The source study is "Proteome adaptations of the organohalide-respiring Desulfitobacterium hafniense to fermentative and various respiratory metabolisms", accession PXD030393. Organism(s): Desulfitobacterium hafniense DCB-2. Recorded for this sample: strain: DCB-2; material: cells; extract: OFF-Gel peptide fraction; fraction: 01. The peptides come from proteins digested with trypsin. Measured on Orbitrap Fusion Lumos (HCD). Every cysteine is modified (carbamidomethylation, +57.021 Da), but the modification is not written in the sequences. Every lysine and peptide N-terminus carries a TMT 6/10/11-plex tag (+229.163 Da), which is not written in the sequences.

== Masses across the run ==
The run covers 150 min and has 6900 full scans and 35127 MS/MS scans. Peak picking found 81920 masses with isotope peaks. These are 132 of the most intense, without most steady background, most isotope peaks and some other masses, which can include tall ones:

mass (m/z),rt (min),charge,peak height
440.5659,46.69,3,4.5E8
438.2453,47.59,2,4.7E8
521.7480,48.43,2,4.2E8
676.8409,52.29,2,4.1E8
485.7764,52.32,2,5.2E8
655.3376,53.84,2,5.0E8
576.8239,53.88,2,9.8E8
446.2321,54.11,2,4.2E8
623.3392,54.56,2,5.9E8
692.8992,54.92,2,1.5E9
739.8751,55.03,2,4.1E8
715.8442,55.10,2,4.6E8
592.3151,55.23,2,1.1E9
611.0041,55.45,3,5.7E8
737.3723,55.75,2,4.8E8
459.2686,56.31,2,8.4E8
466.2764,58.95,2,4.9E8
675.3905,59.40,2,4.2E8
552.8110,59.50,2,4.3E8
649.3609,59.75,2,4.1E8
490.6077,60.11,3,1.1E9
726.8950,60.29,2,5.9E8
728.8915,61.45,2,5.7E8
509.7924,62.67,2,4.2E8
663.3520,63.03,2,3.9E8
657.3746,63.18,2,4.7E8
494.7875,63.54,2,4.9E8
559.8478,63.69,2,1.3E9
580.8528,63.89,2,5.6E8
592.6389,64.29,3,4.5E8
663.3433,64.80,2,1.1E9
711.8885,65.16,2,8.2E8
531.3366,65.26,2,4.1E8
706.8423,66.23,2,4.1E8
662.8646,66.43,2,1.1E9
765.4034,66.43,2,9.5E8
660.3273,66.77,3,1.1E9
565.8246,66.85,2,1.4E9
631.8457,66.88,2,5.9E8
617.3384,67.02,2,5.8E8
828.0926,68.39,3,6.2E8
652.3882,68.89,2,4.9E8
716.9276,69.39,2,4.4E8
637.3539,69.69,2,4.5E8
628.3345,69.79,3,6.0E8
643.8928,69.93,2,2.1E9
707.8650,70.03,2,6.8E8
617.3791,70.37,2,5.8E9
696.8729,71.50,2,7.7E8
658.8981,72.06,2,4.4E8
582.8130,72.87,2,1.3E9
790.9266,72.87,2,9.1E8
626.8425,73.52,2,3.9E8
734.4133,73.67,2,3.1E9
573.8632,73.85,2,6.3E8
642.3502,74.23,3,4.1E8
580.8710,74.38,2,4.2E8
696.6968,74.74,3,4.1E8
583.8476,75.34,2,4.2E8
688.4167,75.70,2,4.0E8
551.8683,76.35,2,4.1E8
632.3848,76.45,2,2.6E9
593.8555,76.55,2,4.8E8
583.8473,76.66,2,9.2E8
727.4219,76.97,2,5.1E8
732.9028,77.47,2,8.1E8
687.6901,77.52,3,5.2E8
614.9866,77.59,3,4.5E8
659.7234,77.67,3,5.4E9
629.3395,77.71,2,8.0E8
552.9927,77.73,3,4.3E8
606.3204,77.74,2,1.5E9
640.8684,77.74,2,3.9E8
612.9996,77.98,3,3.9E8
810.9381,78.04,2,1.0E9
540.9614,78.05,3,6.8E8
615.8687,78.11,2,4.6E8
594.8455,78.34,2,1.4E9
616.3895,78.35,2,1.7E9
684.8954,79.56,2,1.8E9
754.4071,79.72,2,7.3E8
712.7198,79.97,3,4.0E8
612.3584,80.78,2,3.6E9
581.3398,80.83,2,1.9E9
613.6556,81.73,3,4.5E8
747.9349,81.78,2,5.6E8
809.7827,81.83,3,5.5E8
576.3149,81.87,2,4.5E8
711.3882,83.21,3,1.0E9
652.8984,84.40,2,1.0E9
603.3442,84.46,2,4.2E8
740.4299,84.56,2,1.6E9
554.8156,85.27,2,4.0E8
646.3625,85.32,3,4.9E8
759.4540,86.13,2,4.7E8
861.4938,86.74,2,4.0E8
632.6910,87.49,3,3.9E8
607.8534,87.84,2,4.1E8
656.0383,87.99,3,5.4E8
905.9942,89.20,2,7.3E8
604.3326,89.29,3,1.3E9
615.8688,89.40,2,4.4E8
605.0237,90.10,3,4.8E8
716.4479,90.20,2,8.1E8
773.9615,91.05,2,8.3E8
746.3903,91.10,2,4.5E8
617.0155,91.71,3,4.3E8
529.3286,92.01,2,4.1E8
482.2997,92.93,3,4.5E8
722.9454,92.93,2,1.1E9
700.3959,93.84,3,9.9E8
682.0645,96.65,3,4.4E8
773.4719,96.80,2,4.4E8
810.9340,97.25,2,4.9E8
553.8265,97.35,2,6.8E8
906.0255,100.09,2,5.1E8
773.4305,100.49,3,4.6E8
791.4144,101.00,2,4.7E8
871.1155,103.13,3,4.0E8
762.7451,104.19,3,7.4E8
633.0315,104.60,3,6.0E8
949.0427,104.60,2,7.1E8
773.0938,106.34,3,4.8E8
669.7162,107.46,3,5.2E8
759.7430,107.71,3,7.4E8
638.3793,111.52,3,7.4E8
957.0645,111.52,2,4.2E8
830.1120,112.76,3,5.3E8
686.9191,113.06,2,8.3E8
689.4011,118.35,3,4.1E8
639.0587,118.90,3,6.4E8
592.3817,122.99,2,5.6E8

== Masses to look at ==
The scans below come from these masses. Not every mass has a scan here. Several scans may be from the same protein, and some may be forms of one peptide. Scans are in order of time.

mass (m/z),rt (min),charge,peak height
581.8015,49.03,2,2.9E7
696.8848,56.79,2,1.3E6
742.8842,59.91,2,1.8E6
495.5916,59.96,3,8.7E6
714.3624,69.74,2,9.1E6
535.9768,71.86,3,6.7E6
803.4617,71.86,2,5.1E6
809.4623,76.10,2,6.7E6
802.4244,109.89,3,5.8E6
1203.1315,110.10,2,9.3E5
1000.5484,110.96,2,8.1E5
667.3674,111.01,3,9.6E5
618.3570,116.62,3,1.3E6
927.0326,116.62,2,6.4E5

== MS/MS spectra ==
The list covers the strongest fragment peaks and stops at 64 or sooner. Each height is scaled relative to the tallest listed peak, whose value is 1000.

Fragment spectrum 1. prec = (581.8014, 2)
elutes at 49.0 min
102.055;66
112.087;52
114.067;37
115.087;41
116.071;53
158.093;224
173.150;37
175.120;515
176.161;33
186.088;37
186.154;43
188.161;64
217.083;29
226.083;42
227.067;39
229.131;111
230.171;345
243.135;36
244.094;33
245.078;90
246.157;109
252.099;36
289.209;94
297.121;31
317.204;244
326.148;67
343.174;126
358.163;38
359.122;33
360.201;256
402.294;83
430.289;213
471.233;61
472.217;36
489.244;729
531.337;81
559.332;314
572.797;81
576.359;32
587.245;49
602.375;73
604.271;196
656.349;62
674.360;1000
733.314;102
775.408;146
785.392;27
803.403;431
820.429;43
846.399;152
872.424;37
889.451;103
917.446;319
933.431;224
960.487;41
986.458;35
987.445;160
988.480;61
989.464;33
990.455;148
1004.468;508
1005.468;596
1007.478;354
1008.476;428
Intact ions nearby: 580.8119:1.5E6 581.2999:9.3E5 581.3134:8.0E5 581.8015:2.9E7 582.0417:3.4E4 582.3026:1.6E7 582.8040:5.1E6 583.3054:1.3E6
Peak labels: 102.055 -> imm E, 112.087 -> imm R-NH3, 158.093 -> y1-NH3, 175.120 -> y1, 186.088 -> int. NA, 217.083 -> int. ED-CO, 226.083 -> int. EN-H2O, 227.067 -> int. ED-H2O, 229.131 -> y2-NH3, 230.171 -> tag ion, 243.135 -> int. LE, 244.094 -> int. EN, 245.078 -> int. ED, 246.157 -> y2, 289.209 -> a1, 317.204 -> b1, 343.174 -> y3-NH3, 358.163 -> int. LED, 359.122 -> int. DEN, 360.201 -> y3, 402.294 -> a2, 430.289 -> b2, 471.233 -> y4-H2O, 472.217 -> y4-NH3, 489.244 -> y4, 531.337 -> a3, 559.332 -> b3, 572.797 -> prec-H2O 2+, 587.245 -> y5-NH3, 604.271 -> y5, 656.349 -> b4-H2O, 674.360 -> b4, 733.314 -> y6, 775.408 -> a5, 785.392 -> b5-H2O, 803.403 -> b5, 846.399 -> y7, 889.451 -> a6, 917.446 -> b6, 960.487 -> a7, 988.480 -> b7
Possible peptides:
1. SLEDENAR	near certain

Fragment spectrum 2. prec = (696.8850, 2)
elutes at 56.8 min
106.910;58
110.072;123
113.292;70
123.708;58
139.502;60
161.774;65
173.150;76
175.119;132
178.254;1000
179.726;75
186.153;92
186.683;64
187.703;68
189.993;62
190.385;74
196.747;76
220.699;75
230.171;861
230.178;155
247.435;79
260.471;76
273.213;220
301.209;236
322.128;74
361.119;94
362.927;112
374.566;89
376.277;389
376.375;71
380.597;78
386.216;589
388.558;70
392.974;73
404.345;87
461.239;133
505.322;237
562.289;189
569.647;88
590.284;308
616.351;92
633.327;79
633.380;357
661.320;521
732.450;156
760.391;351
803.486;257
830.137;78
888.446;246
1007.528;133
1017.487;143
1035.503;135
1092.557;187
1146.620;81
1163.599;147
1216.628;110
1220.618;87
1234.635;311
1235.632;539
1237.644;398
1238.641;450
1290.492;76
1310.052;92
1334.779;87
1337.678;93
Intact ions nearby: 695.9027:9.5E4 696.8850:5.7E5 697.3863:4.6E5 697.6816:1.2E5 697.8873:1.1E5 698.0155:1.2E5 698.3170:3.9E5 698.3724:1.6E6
Peak labels: 230.171 -> tag ion, 273.213 -> a1, 301.209 -> b1, 361.119 -> int. CEA, 376.277 -> y1, 461.239 -> b2, 505.322 -> y2, 562.289 -> a3, 590.284 -> b3, 616.351 -> y3-NH3, 633.327 -> a4, 633.380 -> y3, 661.320 -> b4, 732.450 -> y4, 760.391 -> b5, 803.486 -> y5, 888.446 -> b6, 1017.487 -> b7, 1092.557 -> y7
Possible peptides:
1. ACEAVQEK	near certain

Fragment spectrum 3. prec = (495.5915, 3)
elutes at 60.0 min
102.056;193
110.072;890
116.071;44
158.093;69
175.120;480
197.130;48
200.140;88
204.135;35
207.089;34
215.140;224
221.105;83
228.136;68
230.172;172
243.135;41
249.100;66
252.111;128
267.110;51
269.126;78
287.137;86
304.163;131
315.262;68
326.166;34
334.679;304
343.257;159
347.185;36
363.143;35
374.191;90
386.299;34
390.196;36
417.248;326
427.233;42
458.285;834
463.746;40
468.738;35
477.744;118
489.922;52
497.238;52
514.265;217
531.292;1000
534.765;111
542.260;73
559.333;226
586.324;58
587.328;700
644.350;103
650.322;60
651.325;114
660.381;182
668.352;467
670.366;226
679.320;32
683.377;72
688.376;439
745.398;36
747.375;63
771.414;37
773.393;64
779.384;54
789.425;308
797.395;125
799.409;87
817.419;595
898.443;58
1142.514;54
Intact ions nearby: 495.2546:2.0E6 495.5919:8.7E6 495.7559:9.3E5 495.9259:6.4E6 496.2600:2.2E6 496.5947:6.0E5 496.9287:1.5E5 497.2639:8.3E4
Peak labels: 102.056 -> imm E, 110.072 -> imm H, 158.093 -> y1-NH3, 175.120 -> y1, 200.140 -> int. NL-CO, 215.140 -> int. LE-CO, 228.136 -> int. NL, 230.172 -> tag ion, 243.135 -> int. LE, 249.100 -> int. EH-H2O, 252.111 -> int. HN, 267.110 -> int. EH, 287.137 -> y2-NH3, 304.163 -> y2, 315.262 -> a1, 326.166 -> y5-NH3 2+, 334.679 -> y5 2+, 343.257 -> b1, 390.196 -> y6-H2O 2+, 417.248 -> y3, 458.285 -> b2, 468.738 -> b6-H2O 2+, 477.744 -> b6 2+, 489.922 -> prec-NH3 3+, 514.265 -> y4-NH3, 531.292 -> y4, 534.765 -> b7 2+, 559.333 -> a3, 587.328 -> b3, 651.325 -> y5-NH3, 660.381 -> a4, 668.352 -> y5, 670.366 -> b4-H2O, 688.376 -> b4, 779.384 -> y6-H2O, 789.425 -> a5, 797.395 -> y6, 799.409 -> b5-H2O, 817.419 -> b5, 898.443 -> y7, 1142.514 -> y9
Possible peptides:
1. LDETEHNLER	near certain

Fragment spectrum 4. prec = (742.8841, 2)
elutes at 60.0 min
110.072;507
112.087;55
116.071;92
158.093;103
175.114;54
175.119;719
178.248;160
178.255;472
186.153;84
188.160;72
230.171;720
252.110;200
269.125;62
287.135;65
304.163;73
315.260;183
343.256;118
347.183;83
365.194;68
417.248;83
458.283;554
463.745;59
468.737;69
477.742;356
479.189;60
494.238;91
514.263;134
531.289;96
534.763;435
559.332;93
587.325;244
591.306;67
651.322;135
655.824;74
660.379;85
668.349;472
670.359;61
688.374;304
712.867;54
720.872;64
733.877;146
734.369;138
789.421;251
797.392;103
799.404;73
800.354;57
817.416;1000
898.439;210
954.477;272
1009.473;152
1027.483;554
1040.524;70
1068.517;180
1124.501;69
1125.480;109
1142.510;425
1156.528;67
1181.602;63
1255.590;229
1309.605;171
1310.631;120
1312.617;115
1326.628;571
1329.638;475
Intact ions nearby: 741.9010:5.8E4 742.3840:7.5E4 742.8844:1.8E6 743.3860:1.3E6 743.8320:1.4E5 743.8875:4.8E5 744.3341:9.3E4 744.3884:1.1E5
Same neutral mass as scan 3, in a different charge state and at about the same time. The peaks in common include scan 3's y1, y2, y3, y4, y5, y6, y7 and y9.
Peak labels: 110.072 -> imm H, 112.087 -> imm R-NH3, 158.093 -> y1-NH3, 175.119 -> y1, 230.171 -> tag ion, 252.110 -> int. HN, 287.135 -> y2-NH3, 304.163 -> y2, 315.260 -> a1, 343.256 -> b1, 365.194 -> int. HNL, 417.248 -> y3, 458.283 -> b2, 468.737 -> b6-H2O 2+, 477.742 -> b6 2+, 494.238 -> int. EHNL, 514.263 -> y4-NH3, 531.289 -> y4, 534.763 -> b7 2+, 559.332 -> a3, 587.325 -> b3, 591.306 -> b8 2+, 651.322 -> y5-NH3, 655.824 -> b9 2+, 660.379 -> a4, 668.349 -> y5, 670.359 -> b4-H2O, 688.374 -> b4, 733.877 -> prec-H2O 2+, 734.369 -> prec-NH3 2+, 789.421 -> a5, 797.392 -> y6, 799.404 -> b5-H2O, 817.416 -> b5, 898.439 -> y7, 954.477 -> b6, 1009.473 -> y8-H2O, 1027.483 -> y8, 1040.524 -> a7, 1068.517 -> b7, 1124.501 -> y9-H2O, 1125.480 -> y9-NH3, 1142.510 -> y9, 1181.602 -> b8
Possible peptides:
1. LDETEHNLER	near certain

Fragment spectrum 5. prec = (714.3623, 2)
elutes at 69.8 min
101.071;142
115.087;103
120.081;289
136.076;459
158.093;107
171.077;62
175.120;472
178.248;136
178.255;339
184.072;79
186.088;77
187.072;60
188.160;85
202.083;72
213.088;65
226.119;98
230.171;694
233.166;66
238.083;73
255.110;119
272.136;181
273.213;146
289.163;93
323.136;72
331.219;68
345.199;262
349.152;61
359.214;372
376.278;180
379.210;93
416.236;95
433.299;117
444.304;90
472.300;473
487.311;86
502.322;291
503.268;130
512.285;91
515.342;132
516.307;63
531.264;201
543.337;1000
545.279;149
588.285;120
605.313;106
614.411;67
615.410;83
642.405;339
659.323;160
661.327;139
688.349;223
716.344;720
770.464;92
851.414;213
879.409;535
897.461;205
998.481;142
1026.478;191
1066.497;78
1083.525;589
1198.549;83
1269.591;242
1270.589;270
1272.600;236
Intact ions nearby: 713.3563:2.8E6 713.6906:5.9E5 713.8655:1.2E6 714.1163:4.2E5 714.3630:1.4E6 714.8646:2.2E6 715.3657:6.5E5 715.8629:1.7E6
Peak labels: 101.071 -> imm Q, 120.081 -> imm F, 136.076 -> imm Y, 158.093 -> y1-NH3, 175.120 -> y1, 230.171 -> tag ion, 272.136 -> y2-NH3, 289.163 -> y2, 345.199 -> b1, 349.152 -> int. GQY, 503.268 -> a3, 531.264 -> b3, 588.285 -> b4, 688.349 -> a5, 716.344 -> b5, 851.414 -> a6, 879.409 -> b6, 897.461 -> y7, 998.481 -> a7, 1026.478 -> b7, 1066.497 -> y9-NH3, 1083.525 -> y9
Possible peptides:
1. DGEGQYFINR	near certain

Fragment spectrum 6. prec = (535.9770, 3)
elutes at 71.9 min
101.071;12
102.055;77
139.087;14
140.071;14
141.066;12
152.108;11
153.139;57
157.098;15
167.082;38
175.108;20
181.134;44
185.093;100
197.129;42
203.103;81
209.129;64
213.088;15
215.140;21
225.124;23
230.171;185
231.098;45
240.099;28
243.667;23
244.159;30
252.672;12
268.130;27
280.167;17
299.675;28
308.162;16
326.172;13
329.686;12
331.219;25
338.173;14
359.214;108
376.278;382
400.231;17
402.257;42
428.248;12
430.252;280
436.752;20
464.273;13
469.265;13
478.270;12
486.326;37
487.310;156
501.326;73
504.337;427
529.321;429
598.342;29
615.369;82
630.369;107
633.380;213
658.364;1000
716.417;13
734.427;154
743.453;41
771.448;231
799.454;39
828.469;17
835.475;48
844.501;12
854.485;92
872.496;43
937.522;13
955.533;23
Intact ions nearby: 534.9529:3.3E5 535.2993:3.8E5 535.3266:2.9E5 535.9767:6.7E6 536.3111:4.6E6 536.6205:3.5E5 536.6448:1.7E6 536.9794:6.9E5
Peak labels: 101.071 -> imm Q, 102.055 -> imm E, 175.108 -> int. TT-CO, 185.093 -> int. TT-H2O, 197.129 -> int. LT-H2O, 203.103 -> int. TT, 213.088 -> int. TE-H2O, 215.140 -> int. LT, 230.171 -> tag ion, 231.098 -> int. TE, 244.159 -> y2-NH3 2+, 252.672 -> y2 2+, 331.219 -> a1, 359.214 -> b1, 376.278 -> y1, 402.257 -> a2, 430.252 -> b2, 486.326 -> y2-H2O, 487.310 -> y2-NH3, 501.326 -> a3, 504.337 -> y2, 529.321 -> b3, 615.369 -> y3-H2O, 630.369 -> a4, 633.380 -> y3, 658.364 -> b4, 716.417 -> y4-H2O, 734.427 -> y4, 743.453 -> a5, 771.448 -> b5, 835.475 -> y5, 844.501 -> a6, 854.485 -> b6-H2O, 872.496 -> b6, 955.533 -> b7-H2O
Possible peptides:
1. EAVELTTEQK	near certain

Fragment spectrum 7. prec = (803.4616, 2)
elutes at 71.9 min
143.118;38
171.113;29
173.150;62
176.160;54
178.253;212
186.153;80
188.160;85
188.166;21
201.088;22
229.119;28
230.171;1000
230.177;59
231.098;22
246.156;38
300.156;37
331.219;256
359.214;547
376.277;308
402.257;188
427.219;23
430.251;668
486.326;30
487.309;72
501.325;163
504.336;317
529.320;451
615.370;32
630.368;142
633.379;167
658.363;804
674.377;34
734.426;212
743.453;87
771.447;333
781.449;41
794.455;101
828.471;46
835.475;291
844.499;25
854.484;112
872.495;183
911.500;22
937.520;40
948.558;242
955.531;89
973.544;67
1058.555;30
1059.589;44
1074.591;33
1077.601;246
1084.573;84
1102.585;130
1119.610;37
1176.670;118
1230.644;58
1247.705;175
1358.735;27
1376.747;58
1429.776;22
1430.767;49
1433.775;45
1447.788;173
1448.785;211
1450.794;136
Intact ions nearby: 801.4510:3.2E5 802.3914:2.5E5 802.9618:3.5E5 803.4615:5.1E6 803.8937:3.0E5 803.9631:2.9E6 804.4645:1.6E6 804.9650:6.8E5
The same neutral mass as scan 6, in a different charge state and at about the same time. The peaks in common include that scan's b4, b5, b6, y1, y2, y3, y4 and y5.
Peak labels: 143.118 -> int. AV-CO, 171.113 -> int. AV, 229.119 -> int. VE, 230.171 -> tag ion, 231.098 -> int. TE, 300.156 -> int. AVE, 331.219 -> a1, 359.214 -> b1, 376.277 -> y1, 402.257 -> a2, 430.251 -> b2, 486.326 -> y2-H2O, 487.309 -> y2-NH3, 501.325 -> a3, 504.336 -> y2, 529.320 -> b3, 615.370 -> y3-H2O, 630.368 -> a4, 633.379 -> y3, 658.363 -> b4, 734.426 -> y4, 743.453 -> a5, 771.447 -> b5, 794.455 -> prec-H2O 2+, 835.475 -> y5, 844.499 -> a6, 854.484 -> b6-H2O, 872.495 -> b6, 948.558 -> y6, 955.531 -> b7-H2O, 973.544 -> b7, 1059.589 -> y7-H2O, 1074.591 -> a8, 1077.601 -> y7, 1084.573 -> b8-H2O, 1102.585 -> b8, 1176.670 -> y8, 1230.644 -> b9, 1247.705 -> y9
Possible peptides:
1. EAVELTTEQK	near certain

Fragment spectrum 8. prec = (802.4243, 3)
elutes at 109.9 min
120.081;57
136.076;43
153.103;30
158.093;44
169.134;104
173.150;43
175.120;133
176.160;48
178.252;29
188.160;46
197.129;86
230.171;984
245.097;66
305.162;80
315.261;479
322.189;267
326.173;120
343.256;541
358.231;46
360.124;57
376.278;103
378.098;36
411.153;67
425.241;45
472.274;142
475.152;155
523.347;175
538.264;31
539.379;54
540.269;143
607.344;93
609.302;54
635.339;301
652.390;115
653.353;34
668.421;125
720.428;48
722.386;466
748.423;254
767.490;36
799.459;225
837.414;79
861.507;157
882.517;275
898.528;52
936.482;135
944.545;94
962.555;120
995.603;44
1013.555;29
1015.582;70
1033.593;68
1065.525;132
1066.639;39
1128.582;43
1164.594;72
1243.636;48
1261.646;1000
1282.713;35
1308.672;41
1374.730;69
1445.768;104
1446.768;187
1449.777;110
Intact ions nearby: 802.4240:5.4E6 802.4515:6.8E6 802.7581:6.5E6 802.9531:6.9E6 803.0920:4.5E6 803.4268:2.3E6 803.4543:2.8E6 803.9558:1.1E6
Peak labels: 120.081 -> imm F, 136.076 -> imm Y, 230.171 -> tag ion, 358.231 -> b1, 360.124 -> int. PM[Oxidation]D, 376.278 -> y1, 378.098 -> int. M[Oxidation]DD, 472.274 -> b2, 475.152 -> int. PM[Oxidation]DD, 523.347 -> y2, 607.344 -> a3, 635.339 -> b3, 652.390 -> y3, 720.428 -> a4, 748.423 -> b4, 799.459 -> y4, 861.507 -> b5, 898.528 -> y5, 944.545 -> b6-H2O, 962.555 -> b6, 1013.555 -> y6, 1015.582 -> b7-H2O, 1033.593 -> b7, 1128.582 -> y7, 1308.672 -> y9-CH4SO
Possible peptides:
1. QNYILTAPM[Oxidation]DDVFEFK	near certain
Likely co-fragmented peptide: LPVEVDIASEFR, charge 2, m/z 802.45; its peaks: 175.120 -> y1, 322.189 -> y2, 538.264 -> y4, 539.379 -> b3, 609.302 -> y5, 668.421 -> b4, 722.386 -> y6, 767.490 -> b5, 837.414 -> y7, 882.517 -> b6, 936.482 -> y8, 995.603 -> b7, 1065.525 -> y9, 1066.639 -> b8, 1164.594 -> y10, 1261.646 -> y11, 1282.713 -> b10

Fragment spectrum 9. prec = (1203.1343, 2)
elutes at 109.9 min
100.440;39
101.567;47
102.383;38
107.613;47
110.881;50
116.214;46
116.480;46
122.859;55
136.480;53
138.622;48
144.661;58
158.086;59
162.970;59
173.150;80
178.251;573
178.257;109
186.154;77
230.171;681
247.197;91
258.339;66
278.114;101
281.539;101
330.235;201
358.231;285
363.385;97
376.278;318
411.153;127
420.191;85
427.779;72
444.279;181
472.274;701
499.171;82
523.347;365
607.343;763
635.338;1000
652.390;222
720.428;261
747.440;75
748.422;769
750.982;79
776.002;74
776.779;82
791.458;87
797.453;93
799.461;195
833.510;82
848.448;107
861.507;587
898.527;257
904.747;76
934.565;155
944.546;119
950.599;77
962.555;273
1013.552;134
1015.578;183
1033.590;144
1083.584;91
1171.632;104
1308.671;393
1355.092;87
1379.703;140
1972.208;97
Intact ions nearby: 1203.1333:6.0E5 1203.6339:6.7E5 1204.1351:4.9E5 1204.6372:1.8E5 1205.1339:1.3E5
Same neutral mass as scan 8, at another charge and at about the same time. Recurring here: that scan's b6, b7, y1, y2, y3, y4, y5 and y6.
Peak labels: 230.171 -> tag ion, 278.114 -> int. NY, 330.235 -> a1, 358.231 -> b1, 376.278 -> y1, 444.279 -> a2, 472.274 -> b2, 523.347 -> y2, 607.343 -> a3, 635.338 -> b3, 652.390 -> y3, 720.428 -> a4, 748.422 -> b4, 799.461 -> y4, 833.510 -> a5, 861.507 -> b5, 898.527 -> y5, 934.565 -> a6, 944.546 -> b6-H2O, 962.555 -> b6, 1013.552 -> y6, 1015.578 -> b7-H2O, 1033.590 -> b7, 1308.671 -> y9-CH4SO, 1379.703 -> y10-CH4SO
Possible peptides:
1. QNYILTAPM[Oxidation]DDVFEFK	near certain

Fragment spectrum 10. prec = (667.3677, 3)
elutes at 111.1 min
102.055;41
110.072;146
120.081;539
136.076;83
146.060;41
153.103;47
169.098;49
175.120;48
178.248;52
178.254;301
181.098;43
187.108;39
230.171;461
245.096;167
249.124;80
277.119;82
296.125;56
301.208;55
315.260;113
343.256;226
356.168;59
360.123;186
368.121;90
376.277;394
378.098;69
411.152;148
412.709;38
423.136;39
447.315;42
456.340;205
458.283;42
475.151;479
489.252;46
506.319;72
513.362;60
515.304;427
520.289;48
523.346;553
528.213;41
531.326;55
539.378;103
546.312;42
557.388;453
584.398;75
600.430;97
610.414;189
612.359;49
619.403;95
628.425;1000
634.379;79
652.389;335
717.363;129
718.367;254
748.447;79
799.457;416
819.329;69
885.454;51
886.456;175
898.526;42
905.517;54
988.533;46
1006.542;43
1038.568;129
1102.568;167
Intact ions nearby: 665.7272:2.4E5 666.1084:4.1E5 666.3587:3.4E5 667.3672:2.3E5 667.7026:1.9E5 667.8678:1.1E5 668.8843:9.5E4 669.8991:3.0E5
Against scan 8, this peptide measures about 405.17 Da lighter. The peaks in common include that scan's y1, y2, y3, y4 and y5. Shifted by that mass: scan 8's b4 to 343.256 (b1 here), b5 to 456.340 (b2 here), b6 to 557.388 (b3 here), b7 to 628.425 (b4 here).
Peak labels: 102.055 -> imm E, 120.081 -> imm F, 169.098 -> int. AP, 230.171 -> tag ion, 245.096 -> int. PM[Oxidation], 249.124 -> int. FE-CO, 277.119 -> int. FE, 315.260 -> a1, 343.256 -> b1, 360.123 -> int. PM[Oxidation]D, 376.277 -> y1, 378.098 -> int. M[Oxidation]DD, 456.340 -> b2, 475.151 -> int. PM[Oxidation]DD, 506.319 -> y2-NH3, 523.346 -> y2, 539.378 -> b3-H2O, 557.388 -> b3, 600.430 -> a4, 610.414 -> b4-H2O, 628.425 -> b4, 634.379 -> y3-H2O, 652.389 -> y3, 799.457 -> y4, 898.526 -> y5, 1038.568 -> b8-CH4SO, 1102.568 -> b8
Possible peptides:
1. ILTAPM[Oxidation]DDVFEFK	very likely
2. ILTAP[Oxidation]MDDVFEFK	long shot
The peaks do not settle the modification site.

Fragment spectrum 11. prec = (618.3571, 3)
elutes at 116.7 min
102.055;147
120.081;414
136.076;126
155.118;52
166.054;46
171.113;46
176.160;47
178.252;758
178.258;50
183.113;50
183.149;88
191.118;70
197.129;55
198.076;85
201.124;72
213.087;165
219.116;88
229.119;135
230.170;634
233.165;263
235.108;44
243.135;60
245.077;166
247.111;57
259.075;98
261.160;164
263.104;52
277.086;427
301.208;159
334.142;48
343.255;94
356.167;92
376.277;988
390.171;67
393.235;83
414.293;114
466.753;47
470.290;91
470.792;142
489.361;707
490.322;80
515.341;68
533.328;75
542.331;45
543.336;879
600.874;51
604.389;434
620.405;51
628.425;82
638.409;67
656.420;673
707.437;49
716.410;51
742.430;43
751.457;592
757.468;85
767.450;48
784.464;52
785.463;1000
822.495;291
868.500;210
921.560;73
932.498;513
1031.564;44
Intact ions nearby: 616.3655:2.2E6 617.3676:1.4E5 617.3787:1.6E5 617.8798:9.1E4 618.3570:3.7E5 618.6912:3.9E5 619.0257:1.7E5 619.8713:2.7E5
Peak labels: 102.055 -> imm E, 120.081 -> imm F, 171.113 -> int. VA, 201.124 -> int. DL-CO, 219.116 -> int. M[Oxidation]V-CO, 229.119 -> int. DL, 230.170 -> tag ion, 235.108 -> int. FD-CO, 243.135 -> int. LE, 247.111 -> int. M[Oxidation]V, 259.075 -> int. EM[Oxidation]-H2O, 263.104 -> int. FD, 277.086 -> int. EM[Oxidation], 301.208 -> b1, 334.142 -> int. AFD, 376.277 -> y1, 390.171 -> int. IEM[Oxidation], 414.293 -> b2, 489.361 -> y2, 515.341 -> a3, 543.336 -> b3, 604.389 -> y3, 628.425 -> a4, 638.409 -> b4-H2O, 656.420 -> b4, 751.457 -> y4, 757.468 -> a5, 767.450 -> b5-H2O, 785.463 -> b5, 822.495 -> y5, 868.500 -> b6-CH4SO, 921.560 -> y6, 932.498 -> b6, 1031.564 -> b7
Possible peptides:
1. ALEIEM[Oxidation]VAFDLK	near certain

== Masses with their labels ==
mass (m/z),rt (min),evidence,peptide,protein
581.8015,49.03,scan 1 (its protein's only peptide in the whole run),SLEDENAR,Initiation-control protein YabA (B8FY27) (rests on one peptide)
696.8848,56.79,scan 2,ACEAVQEK,Formylmethanofuran dehydrogenase subunit E region (B8G1P0)
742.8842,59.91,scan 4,LDETEHNLER,smc
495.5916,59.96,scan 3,LDETEHNLER,smc
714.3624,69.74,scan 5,DGEGQYFINR,smc
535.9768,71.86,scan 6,EAVELTTEQK,smc
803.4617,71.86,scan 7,EAVELTTEQK,smc
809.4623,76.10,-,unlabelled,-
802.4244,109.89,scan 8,QNYILTAPM[Oxidation]DDVFEFK,Formylmethanofuran dehydrogenase subunit E region (B8G1P0)
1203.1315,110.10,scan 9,QNYILTAPM[Oxidation]DDVFEFK,Formylmethanofuran dehydrogenase subunit E region (B8G1P0)
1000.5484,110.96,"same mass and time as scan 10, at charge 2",ILTAPM[Oxidation]DDVFEFK (site uncertain),Formylmethanofuran dehydrogenase subunit E region (B8G1P0)
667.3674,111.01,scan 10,ILTAPM[Oxidation]DDVFEFK (site uncertain),Formylmethanofuran dehydrogenase subunit E region (B8G1P0)
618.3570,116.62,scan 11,ALEIEM[Oxidation]VAFDLK,smc
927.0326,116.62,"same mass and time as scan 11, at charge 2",ALEIEM[Oxidation]VAFDLK,smc

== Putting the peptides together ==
- Scans 2, 8, 9 and 10: 3 peptides of Formylmethanofuran dehydrogenase subunit E region (Dhaf_0346, B8G1P0). These scans cover residues 26-33 and 109-124 of its 174 residues.
- Scans 3, 4, 5, 6, 7 and 11: 4 peptides of Chromosome partition protein Smc (smc, B8FRR8). These scans cover residues 115-124, 189-198 and 222-243 of its 1198 residues.